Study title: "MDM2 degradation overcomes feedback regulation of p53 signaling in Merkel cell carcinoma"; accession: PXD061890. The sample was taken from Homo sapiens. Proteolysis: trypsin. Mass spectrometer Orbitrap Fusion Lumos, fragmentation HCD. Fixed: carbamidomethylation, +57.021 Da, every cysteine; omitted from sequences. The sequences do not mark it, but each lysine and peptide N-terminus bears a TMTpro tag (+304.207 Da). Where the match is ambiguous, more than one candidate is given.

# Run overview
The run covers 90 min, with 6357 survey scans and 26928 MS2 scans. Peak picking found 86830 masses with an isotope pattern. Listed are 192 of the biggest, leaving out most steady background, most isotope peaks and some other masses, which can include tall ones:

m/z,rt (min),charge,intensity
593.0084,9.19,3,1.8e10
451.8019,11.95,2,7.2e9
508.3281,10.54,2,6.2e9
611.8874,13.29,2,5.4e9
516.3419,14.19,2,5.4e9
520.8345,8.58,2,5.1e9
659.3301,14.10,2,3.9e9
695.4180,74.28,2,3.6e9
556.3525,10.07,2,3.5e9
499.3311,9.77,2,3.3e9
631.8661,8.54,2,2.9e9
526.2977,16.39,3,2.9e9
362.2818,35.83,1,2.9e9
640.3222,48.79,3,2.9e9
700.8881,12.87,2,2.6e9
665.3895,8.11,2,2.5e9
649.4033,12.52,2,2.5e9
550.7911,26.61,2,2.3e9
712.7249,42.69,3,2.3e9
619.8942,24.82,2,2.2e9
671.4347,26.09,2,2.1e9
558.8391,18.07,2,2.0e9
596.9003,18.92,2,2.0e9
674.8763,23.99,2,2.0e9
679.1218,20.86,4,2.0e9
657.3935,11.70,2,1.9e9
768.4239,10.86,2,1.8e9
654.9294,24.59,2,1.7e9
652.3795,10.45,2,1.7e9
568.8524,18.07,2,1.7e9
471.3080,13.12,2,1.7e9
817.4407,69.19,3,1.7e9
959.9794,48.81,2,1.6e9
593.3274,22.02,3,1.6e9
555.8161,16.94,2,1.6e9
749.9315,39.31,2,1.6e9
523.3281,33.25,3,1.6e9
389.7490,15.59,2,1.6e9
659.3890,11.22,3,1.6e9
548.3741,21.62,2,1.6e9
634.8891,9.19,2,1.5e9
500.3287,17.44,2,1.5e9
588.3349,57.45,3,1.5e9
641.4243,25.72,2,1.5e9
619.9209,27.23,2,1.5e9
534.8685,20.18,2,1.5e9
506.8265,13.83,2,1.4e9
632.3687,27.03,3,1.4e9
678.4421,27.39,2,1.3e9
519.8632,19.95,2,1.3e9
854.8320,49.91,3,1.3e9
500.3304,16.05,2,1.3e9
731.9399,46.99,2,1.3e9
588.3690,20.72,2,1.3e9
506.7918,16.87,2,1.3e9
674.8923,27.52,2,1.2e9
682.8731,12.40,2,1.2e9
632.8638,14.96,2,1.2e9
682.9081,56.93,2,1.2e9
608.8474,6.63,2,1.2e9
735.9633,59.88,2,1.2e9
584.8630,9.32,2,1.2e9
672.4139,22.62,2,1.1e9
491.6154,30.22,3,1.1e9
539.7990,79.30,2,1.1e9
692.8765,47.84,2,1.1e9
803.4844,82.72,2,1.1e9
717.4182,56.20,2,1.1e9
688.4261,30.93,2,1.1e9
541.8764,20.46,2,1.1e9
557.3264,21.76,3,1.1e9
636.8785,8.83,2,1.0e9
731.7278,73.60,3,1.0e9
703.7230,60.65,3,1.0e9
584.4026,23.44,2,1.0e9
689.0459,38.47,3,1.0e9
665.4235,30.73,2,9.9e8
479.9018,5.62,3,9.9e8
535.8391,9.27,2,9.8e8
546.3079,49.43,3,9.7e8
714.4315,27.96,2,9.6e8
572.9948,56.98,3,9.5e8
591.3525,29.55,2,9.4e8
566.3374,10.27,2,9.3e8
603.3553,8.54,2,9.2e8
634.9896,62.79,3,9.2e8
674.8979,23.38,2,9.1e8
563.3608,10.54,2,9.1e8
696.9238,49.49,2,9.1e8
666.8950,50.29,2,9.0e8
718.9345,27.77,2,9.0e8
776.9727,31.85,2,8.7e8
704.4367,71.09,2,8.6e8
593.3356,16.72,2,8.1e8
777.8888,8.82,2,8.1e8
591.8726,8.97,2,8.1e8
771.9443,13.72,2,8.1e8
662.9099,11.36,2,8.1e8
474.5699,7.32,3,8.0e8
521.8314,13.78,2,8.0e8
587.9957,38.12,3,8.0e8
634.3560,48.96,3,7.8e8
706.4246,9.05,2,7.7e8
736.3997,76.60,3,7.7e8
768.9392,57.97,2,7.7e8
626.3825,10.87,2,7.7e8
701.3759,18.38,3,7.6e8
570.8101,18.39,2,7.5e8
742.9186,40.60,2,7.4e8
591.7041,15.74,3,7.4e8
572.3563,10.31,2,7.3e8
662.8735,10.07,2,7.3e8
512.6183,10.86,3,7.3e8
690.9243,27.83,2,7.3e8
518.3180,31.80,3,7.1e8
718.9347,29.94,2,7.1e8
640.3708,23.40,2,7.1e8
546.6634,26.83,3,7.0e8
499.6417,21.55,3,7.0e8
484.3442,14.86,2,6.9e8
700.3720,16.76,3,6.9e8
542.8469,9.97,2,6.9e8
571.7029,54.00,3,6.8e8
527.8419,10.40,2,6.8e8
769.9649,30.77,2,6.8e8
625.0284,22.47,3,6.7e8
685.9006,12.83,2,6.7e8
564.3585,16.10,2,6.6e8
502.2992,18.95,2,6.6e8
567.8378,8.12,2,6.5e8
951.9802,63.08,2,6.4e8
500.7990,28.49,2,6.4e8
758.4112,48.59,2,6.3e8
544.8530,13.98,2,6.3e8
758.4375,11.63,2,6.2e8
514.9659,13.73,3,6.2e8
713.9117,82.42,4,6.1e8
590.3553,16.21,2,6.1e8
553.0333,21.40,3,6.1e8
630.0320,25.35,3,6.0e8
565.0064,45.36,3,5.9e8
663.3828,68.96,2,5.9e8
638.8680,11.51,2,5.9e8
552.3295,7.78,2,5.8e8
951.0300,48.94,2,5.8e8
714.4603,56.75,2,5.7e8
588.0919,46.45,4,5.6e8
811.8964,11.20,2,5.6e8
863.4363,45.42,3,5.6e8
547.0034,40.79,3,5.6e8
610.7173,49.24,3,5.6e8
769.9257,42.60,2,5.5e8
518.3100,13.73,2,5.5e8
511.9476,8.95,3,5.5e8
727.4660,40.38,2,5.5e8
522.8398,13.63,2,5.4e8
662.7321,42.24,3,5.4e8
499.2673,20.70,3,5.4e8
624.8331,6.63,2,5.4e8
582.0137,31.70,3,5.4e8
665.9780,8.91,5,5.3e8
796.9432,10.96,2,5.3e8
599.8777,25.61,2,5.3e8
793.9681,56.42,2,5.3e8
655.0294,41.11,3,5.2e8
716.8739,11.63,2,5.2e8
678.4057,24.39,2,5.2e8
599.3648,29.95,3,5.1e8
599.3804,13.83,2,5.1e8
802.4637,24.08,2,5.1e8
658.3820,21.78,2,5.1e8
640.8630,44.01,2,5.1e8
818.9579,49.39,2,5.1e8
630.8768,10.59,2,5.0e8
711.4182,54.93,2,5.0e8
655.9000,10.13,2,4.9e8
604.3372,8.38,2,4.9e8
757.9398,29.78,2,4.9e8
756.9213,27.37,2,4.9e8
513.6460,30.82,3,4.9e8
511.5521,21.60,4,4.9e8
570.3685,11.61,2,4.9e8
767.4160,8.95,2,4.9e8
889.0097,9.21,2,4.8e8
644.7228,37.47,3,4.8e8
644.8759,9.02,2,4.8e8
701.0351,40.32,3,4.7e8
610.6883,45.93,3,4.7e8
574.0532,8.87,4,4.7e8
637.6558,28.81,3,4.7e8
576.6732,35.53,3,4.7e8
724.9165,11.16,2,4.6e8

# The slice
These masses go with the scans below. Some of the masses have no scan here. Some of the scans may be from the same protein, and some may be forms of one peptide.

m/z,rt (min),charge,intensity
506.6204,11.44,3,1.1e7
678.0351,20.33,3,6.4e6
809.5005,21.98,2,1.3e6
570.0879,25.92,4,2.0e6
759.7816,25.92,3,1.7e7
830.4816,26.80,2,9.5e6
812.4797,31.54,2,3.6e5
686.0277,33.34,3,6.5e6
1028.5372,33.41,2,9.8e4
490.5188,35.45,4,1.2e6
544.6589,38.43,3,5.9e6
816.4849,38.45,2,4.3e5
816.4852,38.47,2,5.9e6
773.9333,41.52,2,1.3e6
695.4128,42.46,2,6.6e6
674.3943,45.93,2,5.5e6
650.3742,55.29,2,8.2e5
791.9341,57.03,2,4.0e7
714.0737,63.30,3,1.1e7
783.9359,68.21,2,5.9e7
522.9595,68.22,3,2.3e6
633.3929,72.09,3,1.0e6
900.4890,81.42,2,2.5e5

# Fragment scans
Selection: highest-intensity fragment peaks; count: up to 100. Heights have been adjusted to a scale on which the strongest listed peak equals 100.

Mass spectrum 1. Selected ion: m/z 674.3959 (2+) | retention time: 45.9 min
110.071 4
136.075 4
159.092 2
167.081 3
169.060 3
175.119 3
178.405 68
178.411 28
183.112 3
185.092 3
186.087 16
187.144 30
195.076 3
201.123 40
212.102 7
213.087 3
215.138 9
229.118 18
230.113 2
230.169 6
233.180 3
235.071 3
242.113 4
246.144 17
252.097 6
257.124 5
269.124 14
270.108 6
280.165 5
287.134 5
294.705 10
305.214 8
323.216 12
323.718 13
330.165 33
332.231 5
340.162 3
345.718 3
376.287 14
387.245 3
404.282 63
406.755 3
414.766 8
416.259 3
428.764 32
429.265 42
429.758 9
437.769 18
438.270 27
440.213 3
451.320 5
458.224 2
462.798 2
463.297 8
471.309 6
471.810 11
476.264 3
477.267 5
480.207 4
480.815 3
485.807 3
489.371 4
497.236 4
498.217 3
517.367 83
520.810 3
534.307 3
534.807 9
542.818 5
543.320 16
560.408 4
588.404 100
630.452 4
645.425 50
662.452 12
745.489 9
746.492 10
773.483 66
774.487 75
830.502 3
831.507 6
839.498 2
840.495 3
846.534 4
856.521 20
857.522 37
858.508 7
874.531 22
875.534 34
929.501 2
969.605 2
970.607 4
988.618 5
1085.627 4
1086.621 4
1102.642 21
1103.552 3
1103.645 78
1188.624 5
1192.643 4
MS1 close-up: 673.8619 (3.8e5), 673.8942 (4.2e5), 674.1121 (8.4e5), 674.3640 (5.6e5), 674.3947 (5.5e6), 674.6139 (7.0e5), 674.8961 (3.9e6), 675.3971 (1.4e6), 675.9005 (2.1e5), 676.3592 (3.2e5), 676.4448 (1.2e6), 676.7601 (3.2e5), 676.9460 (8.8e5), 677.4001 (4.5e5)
Fragment ions:
- 246.14: y2
- 404.28: b1
- 517.37: b2
- 588.40: b3
- 645.43: b4
- 773.48: b5
- 874.53: b6
- 1102.64: b8
- 229.12: y2-NH3
- 856.52: b6-H2O
- 969.61: b7-H2O
- 376.29: a1
- 489.37: a2
- 560.41: a3
- 745.49: a5
- 846.53: a6
- 257.12: internal AGQ
- 269.12: internal GQT-H2O
- 287.13: internal GQT
- 330.17: internal TLD
- 458.22: internal QTLD
- 305.21: intact tag
Best candidate: VLAGQTLDIN
Probability correct: 0.99
Next best: n/a

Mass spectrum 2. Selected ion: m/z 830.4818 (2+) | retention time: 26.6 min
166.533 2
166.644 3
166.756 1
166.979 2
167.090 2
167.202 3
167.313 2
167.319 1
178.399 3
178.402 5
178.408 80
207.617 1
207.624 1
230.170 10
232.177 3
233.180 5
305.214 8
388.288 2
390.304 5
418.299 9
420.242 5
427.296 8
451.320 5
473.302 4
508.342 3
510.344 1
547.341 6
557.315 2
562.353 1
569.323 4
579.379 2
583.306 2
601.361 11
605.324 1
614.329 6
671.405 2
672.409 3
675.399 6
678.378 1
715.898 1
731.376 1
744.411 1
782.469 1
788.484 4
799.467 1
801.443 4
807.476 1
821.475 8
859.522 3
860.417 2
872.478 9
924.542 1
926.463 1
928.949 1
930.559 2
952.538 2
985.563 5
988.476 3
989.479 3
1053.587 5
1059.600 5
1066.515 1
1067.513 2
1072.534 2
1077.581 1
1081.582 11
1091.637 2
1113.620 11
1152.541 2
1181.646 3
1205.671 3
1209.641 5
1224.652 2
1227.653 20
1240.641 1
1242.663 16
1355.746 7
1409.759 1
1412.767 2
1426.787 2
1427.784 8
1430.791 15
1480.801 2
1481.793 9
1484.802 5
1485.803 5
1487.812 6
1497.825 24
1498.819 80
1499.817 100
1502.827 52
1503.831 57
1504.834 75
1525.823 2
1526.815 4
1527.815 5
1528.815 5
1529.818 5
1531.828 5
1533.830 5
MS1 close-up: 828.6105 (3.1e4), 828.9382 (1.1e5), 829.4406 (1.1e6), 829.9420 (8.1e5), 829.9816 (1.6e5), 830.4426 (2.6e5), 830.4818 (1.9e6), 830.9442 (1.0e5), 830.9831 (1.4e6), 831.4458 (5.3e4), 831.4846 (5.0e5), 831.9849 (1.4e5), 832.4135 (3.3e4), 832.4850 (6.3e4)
Fragment ions:
- 451.32: y1
- 579.38: y2
- 801.44: y4
- 872.48: y5
- 985.56: y6
- 1113.62: y7
- 557.32: y7 2+
- 1242.66: y8
- 418.30: b1
- 547.34: b2
- 675.40: b3
- 788.48: b4
- 859.52: b5
- 930.56: b6
- 1081.58: b7
- 1209.64: b8
- 562.35: y2-NH3
- 1224.65: y8-H2O
- 390.30: a1
- 1053.59: a7
- 1181.65: a8
- 821.48: precursor-H2O 2+
- 305.21: intact tag
Best candidate: LEQIAAEQK plus a sodium ion in place of a proton (+21.982 Da), site not determined
Probability correct: 0.40
Next best: n/a

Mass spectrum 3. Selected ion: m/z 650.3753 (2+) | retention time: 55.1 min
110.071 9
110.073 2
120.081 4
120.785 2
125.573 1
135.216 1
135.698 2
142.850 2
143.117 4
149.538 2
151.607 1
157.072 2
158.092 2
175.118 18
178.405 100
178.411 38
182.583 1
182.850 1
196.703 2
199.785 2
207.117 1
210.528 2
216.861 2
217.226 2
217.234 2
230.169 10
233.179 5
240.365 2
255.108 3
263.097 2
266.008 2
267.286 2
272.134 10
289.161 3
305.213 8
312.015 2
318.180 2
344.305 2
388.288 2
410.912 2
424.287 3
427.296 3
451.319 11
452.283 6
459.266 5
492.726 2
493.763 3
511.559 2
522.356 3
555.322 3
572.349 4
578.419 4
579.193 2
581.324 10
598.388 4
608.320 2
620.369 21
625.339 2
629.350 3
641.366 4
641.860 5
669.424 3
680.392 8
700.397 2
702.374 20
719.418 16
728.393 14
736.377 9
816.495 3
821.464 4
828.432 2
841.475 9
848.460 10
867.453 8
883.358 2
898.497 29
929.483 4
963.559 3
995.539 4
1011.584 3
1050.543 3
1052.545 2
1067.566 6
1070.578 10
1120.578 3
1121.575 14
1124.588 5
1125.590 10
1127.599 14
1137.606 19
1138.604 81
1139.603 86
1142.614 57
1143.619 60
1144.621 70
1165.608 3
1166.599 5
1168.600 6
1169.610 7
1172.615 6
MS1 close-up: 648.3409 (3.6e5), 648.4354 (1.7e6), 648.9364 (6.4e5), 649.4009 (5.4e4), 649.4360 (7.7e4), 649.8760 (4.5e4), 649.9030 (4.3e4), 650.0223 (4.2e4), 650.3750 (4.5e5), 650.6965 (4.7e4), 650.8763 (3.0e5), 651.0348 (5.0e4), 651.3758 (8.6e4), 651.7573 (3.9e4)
Fragment ions:
- 175.12: y1
- 289.16: y2
- 459.27: y4
- 572.35: y5
- 719.42: y6
- 848.46: y7
- 452.28: b1
- 581.32: b2
- 728.39: b3
- 841.48: b4
- 898.50: b5
- 1011.58: b6
- 158.09: y1-NH3
- 272.13: y2-NH3
- 555.32: y5-NH3
- 424.29: a1
- 700.40: a3
- 641.37: precursor-H2O 2+
- 641.86: precursor-NH3 2+
- 120.08: imm. F
- 305.21: intact tag
Best candidate: FEFLGINR
Probability correct: 0.99
Next best: n/a

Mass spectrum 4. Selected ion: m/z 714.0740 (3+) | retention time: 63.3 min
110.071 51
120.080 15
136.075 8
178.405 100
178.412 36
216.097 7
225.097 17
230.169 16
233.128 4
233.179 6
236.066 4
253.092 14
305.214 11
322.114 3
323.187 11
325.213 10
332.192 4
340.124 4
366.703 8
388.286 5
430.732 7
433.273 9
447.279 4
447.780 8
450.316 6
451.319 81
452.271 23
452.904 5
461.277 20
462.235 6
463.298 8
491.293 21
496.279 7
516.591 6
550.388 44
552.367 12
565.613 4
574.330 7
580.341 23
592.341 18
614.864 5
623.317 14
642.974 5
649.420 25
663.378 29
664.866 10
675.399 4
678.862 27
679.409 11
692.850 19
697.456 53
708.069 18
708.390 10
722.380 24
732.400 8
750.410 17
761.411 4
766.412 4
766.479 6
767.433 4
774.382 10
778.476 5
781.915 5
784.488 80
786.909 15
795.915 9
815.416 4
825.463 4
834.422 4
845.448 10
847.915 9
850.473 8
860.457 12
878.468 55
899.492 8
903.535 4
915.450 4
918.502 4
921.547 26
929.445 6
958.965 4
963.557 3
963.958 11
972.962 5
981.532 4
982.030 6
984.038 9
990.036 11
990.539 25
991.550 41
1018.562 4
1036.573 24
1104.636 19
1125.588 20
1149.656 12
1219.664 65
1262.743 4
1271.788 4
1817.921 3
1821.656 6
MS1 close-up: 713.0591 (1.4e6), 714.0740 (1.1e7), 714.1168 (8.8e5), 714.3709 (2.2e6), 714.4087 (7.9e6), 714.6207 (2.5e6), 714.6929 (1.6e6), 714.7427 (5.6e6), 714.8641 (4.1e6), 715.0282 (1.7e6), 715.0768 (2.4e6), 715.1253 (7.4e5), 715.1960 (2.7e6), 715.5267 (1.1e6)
Fragment ions:
- 451.32: y1
- 550.39: y2
- 697.46: y3
- 784.49: y4
- 921.55: y5
- 461.28: y5 2+
- 1036.57: y6
- 1149.66: y7
- 1262.74: y8
- 825.46: y12 2+
- 491.29: b1
- 592.34: b2
- 663.38: b3
- 750.41: b4
- 878.47: b5
- 991.55: b6
- 1104.64: b7
- 1219.66: b8
- 678.86: b9 2+
- 722.38: b10 2+
- 795.92: b11 2+
- 845.45: b12 2+
- 766.48: y4-H2O
- 903.54: y5-H2O
- 452.27: y5-H2O 2+
- 1018.56: y6-H2O
- 574.33: b2-H2O
- 732.40: b4-H2O
- 860.46: b5-H2O
- 786.91: b11-H2O 2+
- 463.30: a1
- 850.47: a5
- 963.56: a6
- 708.07: precursor-H2O 3+
- 708.39: precursor-NH3 3+
- 216.10: internal SQ
- 225.10: internal HS
- 253.09: internal DH
- 322.11: internal DHS-H2O
- 340.12: internal DHS
- 110.07: imm. H
- 120.08: imm. F
- 305.21: intact tag
Best candidate: WTASQLLDHSFVK
Probability correct: 0.99
Next best: n/a

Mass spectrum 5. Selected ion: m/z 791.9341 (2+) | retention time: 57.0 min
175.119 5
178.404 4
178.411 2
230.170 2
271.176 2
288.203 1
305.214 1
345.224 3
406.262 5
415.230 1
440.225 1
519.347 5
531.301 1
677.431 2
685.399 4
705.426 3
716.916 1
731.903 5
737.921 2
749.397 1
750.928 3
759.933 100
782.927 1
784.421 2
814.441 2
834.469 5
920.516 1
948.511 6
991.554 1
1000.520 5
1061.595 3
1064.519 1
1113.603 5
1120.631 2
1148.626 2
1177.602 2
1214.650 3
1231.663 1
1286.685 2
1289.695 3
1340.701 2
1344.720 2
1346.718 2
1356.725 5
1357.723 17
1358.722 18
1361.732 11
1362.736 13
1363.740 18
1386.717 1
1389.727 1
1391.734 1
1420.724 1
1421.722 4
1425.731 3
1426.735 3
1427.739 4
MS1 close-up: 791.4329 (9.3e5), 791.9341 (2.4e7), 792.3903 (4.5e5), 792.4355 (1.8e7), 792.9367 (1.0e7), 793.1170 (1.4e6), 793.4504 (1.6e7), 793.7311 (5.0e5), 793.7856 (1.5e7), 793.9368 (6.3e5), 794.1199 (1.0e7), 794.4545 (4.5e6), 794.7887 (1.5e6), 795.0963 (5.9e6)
Fragment ions:
- 175.12: y1
- 288.20: y2
- 749.40: y6
- 1064.52: y8
- 1177.60: y9
- 406.26: b1
- 519.35: b2
- 705.43: b3
- 834.47: b4
- 948.51: b5
- 1061.60: b6
- 1148.63: b7
- 271.18: y2-NH3
- 685.40: y6-CH4SO
- 814.44: y7-CH4SO
- 1000.52: y8-CH4SO
- 1113.60: y9-CH4SO
- 1231.66: b8-CH4SO
- 677.43: a3
- 920.52: a5
- 1120.63: a7
- 759.93: precursor-CH4SO 2+
- 782.93: precursor-H2O 2+
- 305.21: intact tag
Best candidate: TLWENLSM[Oxidation]IR
Probability correct: 0.90
Next best: n/a

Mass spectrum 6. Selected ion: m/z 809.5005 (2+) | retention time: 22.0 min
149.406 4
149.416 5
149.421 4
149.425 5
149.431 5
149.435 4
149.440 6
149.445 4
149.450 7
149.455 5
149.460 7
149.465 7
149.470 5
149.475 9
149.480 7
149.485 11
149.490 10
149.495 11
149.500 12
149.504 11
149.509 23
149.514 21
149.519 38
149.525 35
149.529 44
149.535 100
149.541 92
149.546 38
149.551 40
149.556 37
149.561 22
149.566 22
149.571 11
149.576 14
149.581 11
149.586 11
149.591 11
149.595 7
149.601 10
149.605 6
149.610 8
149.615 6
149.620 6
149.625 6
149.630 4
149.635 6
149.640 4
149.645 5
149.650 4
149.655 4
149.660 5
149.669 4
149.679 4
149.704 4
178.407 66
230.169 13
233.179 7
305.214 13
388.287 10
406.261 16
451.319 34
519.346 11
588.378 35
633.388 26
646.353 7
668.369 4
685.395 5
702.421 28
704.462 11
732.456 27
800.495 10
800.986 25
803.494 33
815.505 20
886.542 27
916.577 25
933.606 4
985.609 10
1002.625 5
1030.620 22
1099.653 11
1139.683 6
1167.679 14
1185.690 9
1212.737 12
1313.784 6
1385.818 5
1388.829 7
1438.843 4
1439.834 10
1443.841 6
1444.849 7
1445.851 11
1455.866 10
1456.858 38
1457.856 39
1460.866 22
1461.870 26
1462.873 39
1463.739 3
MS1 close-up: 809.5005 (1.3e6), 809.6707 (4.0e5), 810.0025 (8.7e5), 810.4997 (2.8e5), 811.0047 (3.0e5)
Fragment ions:
- 451.32: y1
- 588.38: y2
- 702.42: y3
- 815.51: y4
- 886.54: y5
- 985.61: y6
- 1099.65: y7
- 1212.74: y8
- 406.26: b1
- 519.35: b2
- 633.39: b3
- 732.46: b4
- 803.49: b5
- 916.58: b6
- 1030.62: b7
- 1167.68: b8
- 685.40: y3-NH3
- 704.46: a4
- 1002.63: a7
- 1139.68: a8
- 800.50: precursor-H2O 2+
- 800.99: precursor-NH3 2+
- 305.21: intact tag
Best candidate: TLNVALNHK
Probability correct: 0.99
Next best: n/a

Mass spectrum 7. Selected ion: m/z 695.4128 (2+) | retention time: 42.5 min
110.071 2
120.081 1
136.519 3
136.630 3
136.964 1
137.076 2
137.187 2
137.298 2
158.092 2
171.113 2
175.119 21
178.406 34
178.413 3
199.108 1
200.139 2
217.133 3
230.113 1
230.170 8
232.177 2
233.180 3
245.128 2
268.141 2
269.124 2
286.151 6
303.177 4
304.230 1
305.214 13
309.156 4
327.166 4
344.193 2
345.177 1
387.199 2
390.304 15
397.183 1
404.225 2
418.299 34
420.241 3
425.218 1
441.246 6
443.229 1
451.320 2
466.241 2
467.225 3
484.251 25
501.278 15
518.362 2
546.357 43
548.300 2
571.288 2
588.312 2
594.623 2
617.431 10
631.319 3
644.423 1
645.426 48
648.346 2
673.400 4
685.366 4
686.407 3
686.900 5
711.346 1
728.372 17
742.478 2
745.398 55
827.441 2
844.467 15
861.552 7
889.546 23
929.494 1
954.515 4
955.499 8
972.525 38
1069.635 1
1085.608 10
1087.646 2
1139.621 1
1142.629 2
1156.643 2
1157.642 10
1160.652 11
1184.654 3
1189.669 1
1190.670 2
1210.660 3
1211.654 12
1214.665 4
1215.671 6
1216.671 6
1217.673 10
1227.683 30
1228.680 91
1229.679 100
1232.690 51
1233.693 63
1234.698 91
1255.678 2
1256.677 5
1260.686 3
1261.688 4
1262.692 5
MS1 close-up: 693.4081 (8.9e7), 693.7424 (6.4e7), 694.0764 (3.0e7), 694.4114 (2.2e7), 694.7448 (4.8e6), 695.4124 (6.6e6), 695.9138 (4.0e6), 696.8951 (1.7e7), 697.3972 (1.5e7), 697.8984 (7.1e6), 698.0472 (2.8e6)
Fragment ions:
- 175.12: y1
- 303.18: y2
- 404.23: y3
- 501.28: y4
- 648.35: y5
- 745.40: y6
- 844.47: y7
- 972.53: y8
- 418.30: b1
- 546.36: b2
- 645.43: b3
- 742.48: b4
- 889.55: b5
- 1087.65: b7
- 158.09: y1-NH3
- 286.15: y2-NH3
- 387.20: y3-NH3
- 484.25: y4-NH3
- 631.32: y5-NH3
- 728.37: y6-NH3
- 827.44: y7-NH3
- 954.52: y8-H2O
- 955.50: y8-NH3
- 1069.64: b7-H2O
- 390.30: a1
- 518.36: a2
- 617.43: a3
- 861.55: a5
- 686.41: precursor-H2O 2+
- 686.90: precursor-NH3 2+
- 309.16: internal PTQ-H2O
- 327.17: internal PTQ
- 443.23: internal PFPT
- 571.29: internal PFPTQ
- 120.08: imm. F
- 305.21: intact tag
Best candidate: IQVPFPTQR
Probability correct: 0.99
Next best: n/a

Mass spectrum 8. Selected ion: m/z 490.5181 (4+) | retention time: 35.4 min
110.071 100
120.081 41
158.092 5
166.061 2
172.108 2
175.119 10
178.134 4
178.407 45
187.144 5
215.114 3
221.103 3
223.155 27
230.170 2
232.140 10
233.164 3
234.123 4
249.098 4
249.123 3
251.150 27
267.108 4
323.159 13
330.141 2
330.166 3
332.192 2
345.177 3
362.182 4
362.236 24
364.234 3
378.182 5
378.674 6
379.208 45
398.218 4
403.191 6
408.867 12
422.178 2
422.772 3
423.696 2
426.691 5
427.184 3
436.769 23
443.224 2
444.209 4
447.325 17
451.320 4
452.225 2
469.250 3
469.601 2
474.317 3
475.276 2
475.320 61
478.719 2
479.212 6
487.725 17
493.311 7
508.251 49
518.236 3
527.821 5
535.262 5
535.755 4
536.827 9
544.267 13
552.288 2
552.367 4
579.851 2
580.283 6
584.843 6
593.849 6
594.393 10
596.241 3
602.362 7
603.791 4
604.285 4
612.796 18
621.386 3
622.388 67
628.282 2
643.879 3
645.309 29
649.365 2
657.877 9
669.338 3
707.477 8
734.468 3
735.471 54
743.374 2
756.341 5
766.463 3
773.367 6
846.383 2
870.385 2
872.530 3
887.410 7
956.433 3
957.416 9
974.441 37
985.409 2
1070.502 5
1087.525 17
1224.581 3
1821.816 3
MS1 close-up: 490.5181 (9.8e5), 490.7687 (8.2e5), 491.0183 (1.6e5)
Fragment ions:
- 175.12: y1
- 232.14: y2
- 379.21: y3
- 508.25: y4
- 645.31: y5
- 323.16: y5 2+
- 773.37: y6
- 887.41: y7
- 444.21: y7 2+
- 974.44: y8
- 487.73: y8 2+
- 1087.53: y9
- 544.27: y9 2+
- 1224.58: y10
- 612.80: y10 2+
- 408.87: y10 3+
- 669.34: y11 2+
- 362.24: b1
- 475.32: b2
- 622.39: b3
- 735.47: b4
- 872.53: b5
- 436.77: b5 2+
- 493.31: b6 2+
- 536.83: b7 2+
- 593.85: b8 2+
- 657.88: b9 2+
- 158.09: y1-NH3
- 215.11: y2-NH3
- 362.18: y3-NH3
- 628.28: y5-NH3
- 756.34: y6-NH3
- 378.18: y6-H2O 2+
- 378.67: y6-NH3 2+
- 870.39: y7-NH3
- 956.43: y8-H2O
- 957.42: y8-NH3
- 478.72: y8-H2O 2+
- 479.21: y8-NH3 2+
- 1070.50: y9-NH3
- 535.26: y9-H2O 2+
- 535.76: y9-NH3 2+
- 603.79: y10-H2O 2+
- 604.29: y10-NH3 2+
- 527.82: b7-H2O 2+
- 584.84: b8-H2O 2+
- 649.37: b9-NH3 2+
- 447.33: a2
- 594.39: a3
- 707.48: a4
- 223.16: internal LH-CO
- 249.10: internal HE-H2O
- 251.15: internal LH
- 267.11: internal HE
- 330.14: internal SNQ
- 364.23: internal LHL
- 398.22: internal FLH
- 443.22: internal LSNQ
- 452.23: internal HLSN
- 110.07: imm. H
- 120.08: imm. F
Best candidate: GIFLHLSNQHEFGR
Probability correct: 0.99
Next best: n/a

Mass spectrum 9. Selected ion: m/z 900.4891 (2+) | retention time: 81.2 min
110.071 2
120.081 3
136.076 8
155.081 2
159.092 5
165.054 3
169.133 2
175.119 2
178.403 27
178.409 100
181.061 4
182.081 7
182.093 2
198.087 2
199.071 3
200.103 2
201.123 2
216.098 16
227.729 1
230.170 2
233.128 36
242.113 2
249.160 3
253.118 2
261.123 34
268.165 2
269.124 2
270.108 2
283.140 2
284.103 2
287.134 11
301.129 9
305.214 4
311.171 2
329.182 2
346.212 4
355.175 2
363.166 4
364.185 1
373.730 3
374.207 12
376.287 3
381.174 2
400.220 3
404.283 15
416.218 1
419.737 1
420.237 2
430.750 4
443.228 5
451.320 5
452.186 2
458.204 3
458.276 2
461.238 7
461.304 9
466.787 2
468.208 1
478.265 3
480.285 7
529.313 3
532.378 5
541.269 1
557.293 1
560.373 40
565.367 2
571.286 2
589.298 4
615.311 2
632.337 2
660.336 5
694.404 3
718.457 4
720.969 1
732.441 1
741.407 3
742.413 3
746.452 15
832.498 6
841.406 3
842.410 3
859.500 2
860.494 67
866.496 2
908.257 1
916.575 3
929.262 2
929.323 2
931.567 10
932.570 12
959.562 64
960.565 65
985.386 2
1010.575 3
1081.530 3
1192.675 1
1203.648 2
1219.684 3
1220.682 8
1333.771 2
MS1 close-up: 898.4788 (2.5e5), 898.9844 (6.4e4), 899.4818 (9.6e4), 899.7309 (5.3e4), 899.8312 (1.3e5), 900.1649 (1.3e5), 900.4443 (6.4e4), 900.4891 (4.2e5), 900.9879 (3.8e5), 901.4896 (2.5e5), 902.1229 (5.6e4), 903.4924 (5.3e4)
Fragment ions:
- 182.08: y1
- 253.12: y2
- 381.17: y3
- 468.21: y4
- 841.41: y7
- 404.28: b1
- 461.30: b2
- 560.37: b3
- 746.45: b4
- 860.49: b5
- 959.56: b6
- 1219.68: b8
- 363.17: y3-H2O
- 376.29: a1
- 532.38: a3
- 718.46: a4
- 832.50: a5
- 931.57: a6
- 269.12: internal SQA-H2O
- 287.13: internal SQA
- 311.17: internal NVP
- 329.18: internal ISQ
- 364.19: internal YIS
- 374.21: internal PYI
- 400.22: internal ISQA
- 461.24: internal PYIS
- 589.30: internal PYISQ
- 660.34: internal PYISQA
- 136.08: imm. Y
- 159.09: imm. W
- 305.21: intact tag
- 842.41: y7 iso1
- 960.57: b6 iso1
Best candidate: VGVWNVPYISQAY
Probability correct: 0.99
Next best: n/a

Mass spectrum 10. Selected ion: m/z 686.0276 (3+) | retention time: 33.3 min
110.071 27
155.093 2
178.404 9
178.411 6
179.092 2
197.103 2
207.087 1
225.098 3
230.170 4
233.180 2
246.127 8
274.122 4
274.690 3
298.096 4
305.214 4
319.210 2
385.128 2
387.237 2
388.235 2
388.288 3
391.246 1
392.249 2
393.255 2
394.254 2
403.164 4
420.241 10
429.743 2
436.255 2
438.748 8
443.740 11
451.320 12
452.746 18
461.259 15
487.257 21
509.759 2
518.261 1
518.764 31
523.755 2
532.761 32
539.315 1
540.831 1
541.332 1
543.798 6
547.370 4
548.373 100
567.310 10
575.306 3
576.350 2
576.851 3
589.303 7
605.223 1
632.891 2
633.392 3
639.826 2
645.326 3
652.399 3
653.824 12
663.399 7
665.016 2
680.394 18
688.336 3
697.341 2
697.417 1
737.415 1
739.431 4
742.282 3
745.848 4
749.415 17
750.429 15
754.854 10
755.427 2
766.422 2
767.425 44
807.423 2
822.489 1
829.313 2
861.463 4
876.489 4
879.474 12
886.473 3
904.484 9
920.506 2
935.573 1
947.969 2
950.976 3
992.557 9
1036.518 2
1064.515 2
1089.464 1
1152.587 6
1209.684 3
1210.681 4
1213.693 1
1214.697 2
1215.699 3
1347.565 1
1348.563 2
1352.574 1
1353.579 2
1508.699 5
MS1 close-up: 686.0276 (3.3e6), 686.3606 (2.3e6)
Fragment ions:
- 451.32: y1
- 548.37: y2
- 274.69: y2 2+
- 663.40: y3
- 750.43: y4
- 879.47: y5
- 992.56: y6
- 1152.59: y7
- 645.33: y8 2+
- 420.24: b1
- 567.31: b2
- 680.39: b3
- 767.43: b4
- 904.48: b5
- 452.75: b5 2+
- 1064.52: b6
- 532.76: b6 2+
- 589.30: b7 2+
- 653.82: b8 2+
- 697.34: b9 2+
- 1508.70: b10
- 754.85: b10 2+
- 861.46: y5-H2O
- 749.42: b4-H2O
- 886.47: b5-H2O
- 443.74: b5-H2O 2+
- 523.76: b6-H2O 2+
- 688.34: b9-H2O 2+
- 745.85: b10-H2O 2+
- 392.25: a1
- 539.32: a2
- 652.40: a3
- 739.43: a4
- 876.49: a5
- 1036.52: a6
- 197.10: internal SH-CO
- 207.09: internal SH-H2O
- 225.10: internal SH
- 246.13: internal CL-CO
- 274.12: internal CL
- 298.10: internal HC
- 385.13: internal SHC
- 403.16: internal CLE
- 110.07: imm. H
- 305.21: intact tag
Best candidate: DFLSHCLESDPK
Probability correct: 0.99
Next best: n/a

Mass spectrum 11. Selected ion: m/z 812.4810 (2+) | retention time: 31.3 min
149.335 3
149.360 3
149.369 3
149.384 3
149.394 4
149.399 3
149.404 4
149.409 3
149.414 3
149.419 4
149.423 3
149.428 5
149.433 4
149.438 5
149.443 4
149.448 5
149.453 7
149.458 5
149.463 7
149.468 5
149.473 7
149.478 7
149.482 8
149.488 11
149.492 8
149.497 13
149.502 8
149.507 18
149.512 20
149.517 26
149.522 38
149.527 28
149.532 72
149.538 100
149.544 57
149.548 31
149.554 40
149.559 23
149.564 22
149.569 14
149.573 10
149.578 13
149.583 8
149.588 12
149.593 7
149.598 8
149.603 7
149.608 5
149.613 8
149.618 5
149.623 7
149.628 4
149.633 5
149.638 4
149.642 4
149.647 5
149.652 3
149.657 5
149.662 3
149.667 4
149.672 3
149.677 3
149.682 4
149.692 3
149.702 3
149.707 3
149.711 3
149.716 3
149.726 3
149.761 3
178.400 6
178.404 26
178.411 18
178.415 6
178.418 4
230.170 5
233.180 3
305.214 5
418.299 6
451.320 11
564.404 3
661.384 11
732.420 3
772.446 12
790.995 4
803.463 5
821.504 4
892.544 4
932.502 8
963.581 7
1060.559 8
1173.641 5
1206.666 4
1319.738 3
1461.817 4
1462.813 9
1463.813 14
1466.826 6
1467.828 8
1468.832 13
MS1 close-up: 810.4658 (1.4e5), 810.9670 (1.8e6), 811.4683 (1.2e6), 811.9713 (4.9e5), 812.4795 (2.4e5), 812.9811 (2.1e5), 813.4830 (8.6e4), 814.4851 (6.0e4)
Fragment ions:
- 451.32: y1
- 564.40: y2
- 821.50: y4
- 892.54: y5
- 963.58: y6
- 1206.67: y8
- 418.30: b1
- 661.38: b3
- 732.42: b4
- 803.46: b5
- 932.50: b6
- 1060.56: b7
- 1173.64: b8
- 305.21: intact tag
Best candidate: LQDAAEQLK
Probability correct: 0.90
Next best: n/a

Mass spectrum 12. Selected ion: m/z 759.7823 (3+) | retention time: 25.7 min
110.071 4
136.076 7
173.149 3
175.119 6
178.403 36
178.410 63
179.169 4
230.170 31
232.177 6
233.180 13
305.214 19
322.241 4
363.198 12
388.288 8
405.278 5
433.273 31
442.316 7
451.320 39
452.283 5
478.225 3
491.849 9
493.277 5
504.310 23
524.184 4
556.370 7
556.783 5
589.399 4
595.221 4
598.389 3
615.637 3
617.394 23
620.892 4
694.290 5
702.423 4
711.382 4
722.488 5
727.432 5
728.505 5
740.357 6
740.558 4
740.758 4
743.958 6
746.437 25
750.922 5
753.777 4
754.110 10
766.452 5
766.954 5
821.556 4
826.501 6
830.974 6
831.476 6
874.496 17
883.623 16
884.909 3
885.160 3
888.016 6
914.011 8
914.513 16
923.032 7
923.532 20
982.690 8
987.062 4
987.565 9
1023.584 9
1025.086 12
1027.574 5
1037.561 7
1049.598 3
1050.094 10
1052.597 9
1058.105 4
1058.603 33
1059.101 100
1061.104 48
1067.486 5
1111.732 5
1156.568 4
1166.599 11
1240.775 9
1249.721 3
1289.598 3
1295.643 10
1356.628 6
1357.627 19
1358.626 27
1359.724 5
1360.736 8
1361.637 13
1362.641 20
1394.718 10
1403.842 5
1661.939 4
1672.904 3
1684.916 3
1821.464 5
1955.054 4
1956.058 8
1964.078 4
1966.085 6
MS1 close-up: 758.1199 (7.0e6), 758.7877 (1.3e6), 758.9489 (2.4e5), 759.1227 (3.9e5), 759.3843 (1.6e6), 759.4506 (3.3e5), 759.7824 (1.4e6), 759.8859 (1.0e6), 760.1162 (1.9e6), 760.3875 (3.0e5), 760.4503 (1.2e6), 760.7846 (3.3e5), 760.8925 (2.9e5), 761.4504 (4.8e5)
Fragment ions:
- 451.32: y1
- 883.62: y2
- 442.32: y2 2+
- 982.69: y3
- 491.85: y3 2+
- 1111.73: y4
- 556.37: y4 2+
- 1240.78: y5
- 620.89: y5 2+
- 1403.84: y6
- 702.42: y6 2+
- 766.45: y7 2+
- 830.97: y8 2+
- 923.03: y10 2+
- 433.27: b1
- 504.31: b2
- 617.39: b3
- 746.44: b4
- 874.50: b5
- 1037.56: b6
- 1166.60: b7
- 1295.64: b8
- 1394.72: b9
- 914.01: b10 2+
- 914.51: y10-NH3 2+
- 405.28: a1
- 589.40: a3
- 753.78: precursor-H2O 3+
- 754.11: precursor-NH3 3+
- 136.08: imm. Y
- 305.21: intact tag
- 766.95: y7 2+ iso1
- 831.48: y8 2+ iso1
Best candidate: QALEQYEEVKK
Probability correct: 0.99
Next best: n/a

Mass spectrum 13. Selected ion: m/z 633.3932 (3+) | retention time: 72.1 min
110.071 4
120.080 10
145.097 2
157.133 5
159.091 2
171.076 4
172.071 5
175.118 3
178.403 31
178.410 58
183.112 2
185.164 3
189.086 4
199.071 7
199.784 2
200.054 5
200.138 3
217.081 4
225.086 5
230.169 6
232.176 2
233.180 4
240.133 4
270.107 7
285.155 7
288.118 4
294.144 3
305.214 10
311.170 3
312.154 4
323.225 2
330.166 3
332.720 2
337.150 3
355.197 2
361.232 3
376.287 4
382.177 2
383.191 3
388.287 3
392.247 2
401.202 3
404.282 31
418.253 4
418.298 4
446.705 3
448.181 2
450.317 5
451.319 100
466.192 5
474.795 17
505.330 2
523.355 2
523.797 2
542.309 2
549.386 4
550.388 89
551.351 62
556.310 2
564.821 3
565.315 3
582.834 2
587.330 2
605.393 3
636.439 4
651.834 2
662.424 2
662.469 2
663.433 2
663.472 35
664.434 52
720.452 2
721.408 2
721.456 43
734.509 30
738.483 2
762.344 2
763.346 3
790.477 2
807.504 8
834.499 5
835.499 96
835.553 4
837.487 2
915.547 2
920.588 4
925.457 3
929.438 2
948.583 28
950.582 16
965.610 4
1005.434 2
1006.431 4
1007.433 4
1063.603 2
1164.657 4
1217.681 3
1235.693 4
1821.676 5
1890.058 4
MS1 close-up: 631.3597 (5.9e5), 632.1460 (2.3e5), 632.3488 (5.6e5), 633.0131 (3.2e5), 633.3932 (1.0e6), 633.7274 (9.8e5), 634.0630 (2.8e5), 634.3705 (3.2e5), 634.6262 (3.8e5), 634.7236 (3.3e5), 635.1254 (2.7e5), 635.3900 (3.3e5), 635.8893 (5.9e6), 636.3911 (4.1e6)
Fragment ions:
- 451.32: y1
- 550.39: y2
- 663.47: y3
- 734.51: y4
- 835.55: y5
- 950.58: y6
- 404.28: b1
- 551.35: b2
- 664.43: b3
- 721.46: b4
- 835.50: b5
- 948.58: b6
- 1063.60: b7
- 1164.66: b8
- 1235.69: b9
- 1217.68: b9-H2O
- 376.29: a1
- 523.36: a2
- 636.44: a3
- 807.50: a5
- 920.59: a6
- 172.07: internal GN
- 189.09: internal N[Deamidated]T-CO
- 199.07: internal N[Deamidated]T-H2O
- 217.08: internal N[Deamidated]T
- 270.11: internal N[Deamidated]TA-H2O
- 285.16: internal IGN
- 288.12: internal N[Deamidated]TA
- 312.15: internal LN[Deamidated]T-H2O
- 330.17: internal LN[Deamidated]T
- 401.20: internal LN[Deamidated]TA
- 120.08: imm. F
- 305.21: intact tag
Best candidate: VFIGNLN[Deamidated]TALVK
Probability correct: 0.95
Next best: n/a

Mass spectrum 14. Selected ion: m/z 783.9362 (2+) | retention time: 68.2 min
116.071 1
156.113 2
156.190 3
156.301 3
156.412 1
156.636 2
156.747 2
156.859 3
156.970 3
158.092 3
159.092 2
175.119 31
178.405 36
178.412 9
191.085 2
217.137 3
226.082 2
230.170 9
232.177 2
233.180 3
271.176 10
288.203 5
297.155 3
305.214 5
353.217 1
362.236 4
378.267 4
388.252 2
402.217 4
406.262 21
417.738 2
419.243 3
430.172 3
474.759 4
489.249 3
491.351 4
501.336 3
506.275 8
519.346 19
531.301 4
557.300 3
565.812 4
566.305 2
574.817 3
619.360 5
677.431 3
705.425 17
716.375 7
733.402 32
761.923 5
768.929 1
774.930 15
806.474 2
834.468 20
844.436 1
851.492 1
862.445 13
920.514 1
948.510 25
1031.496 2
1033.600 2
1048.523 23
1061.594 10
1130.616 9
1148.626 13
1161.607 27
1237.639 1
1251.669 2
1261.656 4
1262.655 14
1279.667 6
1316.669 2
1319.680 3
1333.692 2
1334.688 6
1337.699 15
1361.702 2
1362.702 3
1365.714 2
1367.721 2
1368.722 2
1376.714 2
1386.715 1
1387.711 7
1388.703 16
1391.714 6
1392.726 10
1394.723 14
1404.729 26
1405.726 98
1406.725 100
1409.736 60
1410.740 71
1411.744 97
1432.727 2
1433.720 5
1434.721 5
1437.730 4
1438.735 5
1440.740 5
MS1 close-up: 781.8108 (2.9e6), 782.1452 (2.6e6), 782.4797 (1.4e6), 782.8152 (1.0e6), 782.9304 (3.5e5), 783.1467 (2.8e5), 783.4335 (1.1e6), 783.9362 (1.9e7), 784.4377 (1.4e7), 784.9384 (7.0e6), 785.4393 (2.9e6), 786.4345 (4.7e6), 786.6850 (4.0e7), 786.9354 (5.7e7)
Compared with scan 5, this peptide measures about 16.00 Da lighter. Recurring here: that scan's b2, b3, b4, b5, b6, b7, y1 and y2. Moved by the same mass: that scan's y6 to 733.40, y8 to 1048.52, y9 to 1161.61.
Fragment ions:
- 175.12: y1
- 288.20: y2
- 419.24: y3
- 506.28: y4
- 619.36: y5
- 733.40: y6
- 862.45: y7
- 1048.52: y8
- 1161.61: y9
- 406.26: b1
- 519.35: b2
- 705.43: b3
- 834.47: b4
- 948.51: b5
- 1061.59: b6
- 1148.63: b7
- 1279.67: b8
- 158.09: y1-NH3
- 271.18: y2-NH3
- 402.22: y3-NH3
- 489.25: y4-NH3
- 716.38: y6-NH3
- 844.44: y7-H2O
- 1031.50: y8-NH3
- 501.34: b2-H2O
- 1130.62: b7-H2O
- 1261.66: b8-H2O
- 378.27: a1
- 491.35: a2
- 677.43: a3
- 806.47: a4
- 920.51: a5
- 1033.60: a6
- 1251.67: a8
- 774.93: precursor-H2O 2+
- 430.17: internal WEN
- 159.09: imm. W
- 305.21: intact tag
Best candidate: TLWENLSMIR
Probability correct: 0.99
Next best: n/a

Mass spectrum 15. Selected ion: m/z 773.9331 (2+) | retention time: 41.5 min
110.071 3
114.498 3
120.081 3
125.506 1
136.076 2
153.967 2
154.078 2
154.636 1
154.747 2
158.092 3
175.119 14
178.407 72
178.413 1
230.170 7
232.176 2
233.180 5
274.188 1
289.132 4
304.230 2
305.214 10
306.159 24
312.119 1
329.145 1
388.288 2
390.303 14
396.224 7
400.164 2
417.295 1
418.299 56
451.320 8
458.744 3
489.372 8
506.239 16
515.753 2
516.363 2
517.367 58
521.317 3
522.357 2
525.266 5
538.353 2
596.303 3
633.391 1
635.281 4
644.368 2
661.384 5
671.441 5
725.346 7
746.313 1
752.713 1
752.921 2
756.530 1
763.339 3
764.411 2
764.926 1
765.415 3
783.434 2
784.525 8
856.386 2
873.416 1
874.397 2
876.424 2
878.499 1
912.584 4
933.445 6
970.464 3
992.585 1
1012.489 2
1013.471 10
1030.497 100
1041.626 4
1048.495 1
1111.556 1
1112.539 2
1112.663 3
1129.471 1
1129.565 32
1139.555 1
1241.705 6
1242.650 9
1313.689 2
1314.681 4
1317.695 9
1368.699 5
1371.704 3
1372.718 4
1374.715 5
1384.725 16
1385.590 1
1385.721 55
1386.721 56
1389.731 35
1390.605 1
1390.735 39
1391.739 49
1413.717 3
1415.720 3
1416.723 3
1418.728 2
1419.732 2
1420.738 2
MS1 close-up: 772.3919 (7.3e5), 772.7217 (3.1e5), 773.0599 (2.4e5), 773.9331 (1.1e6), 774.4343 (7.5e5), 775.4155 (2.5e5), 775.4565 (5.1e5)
Fragment ions:
- 175.12: y1
- 306.16: y2
- 506.24: y4
- 635.28: y5
- 763.34: y6
- 876.42: y7
- 933.45: y8
- 1030.50: y9
- 515.75: y9 2+
- 1129.57: y10
- 418.30: b1
- 517.37: b2
- 671.44: b4
- 784.53: b5
- 912.58: b6
- 1041.63: b7
- 1112.66: b8
- 1241.71: b9
- 158.09: y1-NH3
- 289.13: y2-NH3
- 746.31: y6-NH3
- 1012.49: y9-H2O
- 1013.47: y9-NH3
- 1111.56: y10-H2O
- 1112.54: y10-NH3
- 390.30: a1
- 489.37: a2
- 756.53: a5
- 764.93: precursor-H2O 2+
- 765.42: precursor-NH3 2+
- 329.15: internal QEA
- 396.22: internal PGLQ
- 525.27: internal PGLQE
- 596.30: internal PGLQEA
- 305.21: intact tag
Best candidate: LVPGLQEAEMR
Probability correct: 0.99
Next best: n/a

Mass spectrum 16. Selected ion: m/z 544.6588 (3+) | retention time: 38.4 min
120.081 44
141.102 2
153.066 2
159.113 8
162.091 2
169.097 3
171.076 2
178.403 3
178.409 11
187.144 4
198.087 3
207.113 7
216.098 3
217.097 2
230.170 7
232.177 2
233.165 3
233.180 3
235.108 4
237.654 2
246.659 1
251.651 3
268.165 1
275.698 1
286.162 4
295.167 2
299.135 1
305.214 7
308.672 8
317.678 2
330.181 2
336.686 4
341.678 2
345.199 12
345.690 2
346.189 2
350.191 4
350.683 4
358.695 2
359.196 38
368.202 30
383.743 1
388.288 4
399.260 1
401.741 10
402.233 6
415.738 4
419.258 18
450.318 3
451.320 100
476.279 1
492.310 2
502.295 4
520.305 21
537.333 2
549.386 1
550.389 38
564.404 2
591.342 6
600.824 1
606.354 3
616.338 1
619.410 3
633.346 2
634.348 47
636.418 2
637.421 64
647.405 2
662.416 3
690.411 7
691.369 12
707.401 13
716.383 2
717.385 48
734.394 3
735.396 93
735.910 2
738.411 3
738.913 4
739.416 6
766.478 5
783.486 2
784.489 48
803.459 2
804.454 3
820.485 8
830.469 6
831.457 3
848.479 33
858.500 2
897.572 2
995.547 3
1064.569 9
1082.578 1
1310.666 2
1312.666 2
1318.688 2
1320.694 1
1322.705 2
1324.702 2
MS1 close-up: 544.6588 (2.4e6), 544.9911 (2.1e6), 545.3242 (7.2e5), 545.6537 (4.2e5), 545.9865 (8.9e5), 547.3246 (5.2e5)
Fragment ions:
- 451.32: y1
- 550.39: y2
- 275.70: y2 2+
- 637.42: y3
- 784.49: y4
- 897.57: y5
- 419.26: b1
- 520.31: b2
- 634.35: b3
- 735.40: b4
- 848.48: b5
- 995.55: b6
- 1082.58: b7
- 619.41: y3-H2O
- 766.48: y4-H2O
- 383.74: y4-H2O 2+
- 502.30: b2-H2O
- 616.34: b3-H2O
- 717.39: b4-H2O
- 830.47: b5-H2O
- 831.46: b5-NH3
- 1064.57: b7-H2O
- 492.31: a2
- 606.35: a3
- 707.40: a4
- 820.49: a5
- 198.09: internal TN-H2O
- 207.11: internal FS-CO
- 216.10: internal TN
- 217.10: internal FS-H2O
- 235.11: internal FS
- 120.08: imm. F
- 305.21: intact tag
Best candidate: NTNTLFSVK
Probability correct: 0.99
Next best: n/a

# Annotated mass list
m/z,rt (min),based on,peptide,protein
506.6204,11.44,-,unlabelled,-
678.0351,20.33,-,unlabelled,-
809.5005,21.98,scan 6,TLNVALNHK,PLOD3
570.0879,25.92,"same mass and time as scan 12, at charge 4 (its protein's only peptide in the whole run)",QALEQYEEVKK,SWAP70 (rests on one peptide)
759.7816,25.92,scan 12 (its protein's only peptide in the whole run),QALEQYEEVKK,SWAP70 (rests on one peptide)
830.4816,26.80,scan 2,"LEQIAAEQK and a sodium ion in place of a proton (+21.982 Da), position not fixed by the fragments (only a guess)","RALY, if the peptide is right"
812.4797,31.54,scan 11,LQDAAEQLK,FNBP4
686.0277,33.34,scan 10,DFLSHCLESDPK,MAP3K4
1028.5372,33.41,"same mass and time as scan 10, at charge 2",DFLSHCLESDPK,MAP3K4
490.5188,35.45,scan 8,GIFLHLSNQHEFGR,PLOD3
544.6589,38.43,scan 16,NTNTLFSVK,SATB1
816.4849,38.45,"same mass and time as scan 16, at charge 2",NTNTLFSVK,SATB1
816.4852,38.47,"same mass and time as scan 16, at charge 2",NTNTLFSVK,SATB1
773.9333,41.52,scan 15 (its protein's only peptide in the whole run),LVPGLQEAEMR,PCGF3 (rests on one peptide)
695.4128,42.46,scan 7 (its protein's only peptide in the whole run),IQVPFPTQR,AMFR (rests on one peptide)
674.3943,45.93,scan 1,VLAGQTLDIN,RALY
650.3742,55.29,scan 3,FEFLGINR,FNBP4
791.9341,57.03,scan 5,TLWENLSM[Oxidation]IR,SATB1
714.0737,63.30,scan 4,WTASQLLDHSFVK,MAP3K4
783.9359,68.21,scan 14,TLWENLSMIR,SATB1
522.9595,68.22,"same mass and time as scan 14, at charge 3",TLWENLSMIR,SATB1
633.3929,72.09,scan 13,VFIGNLN[Deamidated]TALVK,RALY (or a close relative)
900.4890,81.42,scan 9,VGVWNVPYISQAY,PLOD3

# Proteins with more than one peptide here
- Scans 1 and 13: 2 peptides of RNA-binding protein Raly (RALY, Q9UKM9). These scans cover residues 23-34 and 79-88 of its 306 residues. 1 of the peptides could also come from a close relative. Scan 2 may belong here too.
- Scans 3 and 11: 2 peptides of Formin-binding protein 4 (FNBP4, Q8N3X1). These scans cover residues 541-548 and 582-590 of its 1017 residues.
- Scans 4 and 10: 2 peptides of Mitogen-activated protein kinase kinase kinase 4 (MAP3K4, Q9Y6R4). These scans cover residues 1576-1587 and 1590-1602 of its 1608 residues.
- Scans 5, 14 and 16: 2 peptides of DNA-binding protein SATB1 (SATB1, Q01826). These scans cover residues 544-553 and 736-744 of its 763 residues.
- Scans 6, 8 and 9: 3 peptides of Multifunctional procollagen lysine hydroxylase and glycosyltransferase LH3 (PLOD3, O60568). These scans cover residues 453-465, 501-514 and 674-682 of its 738 residues.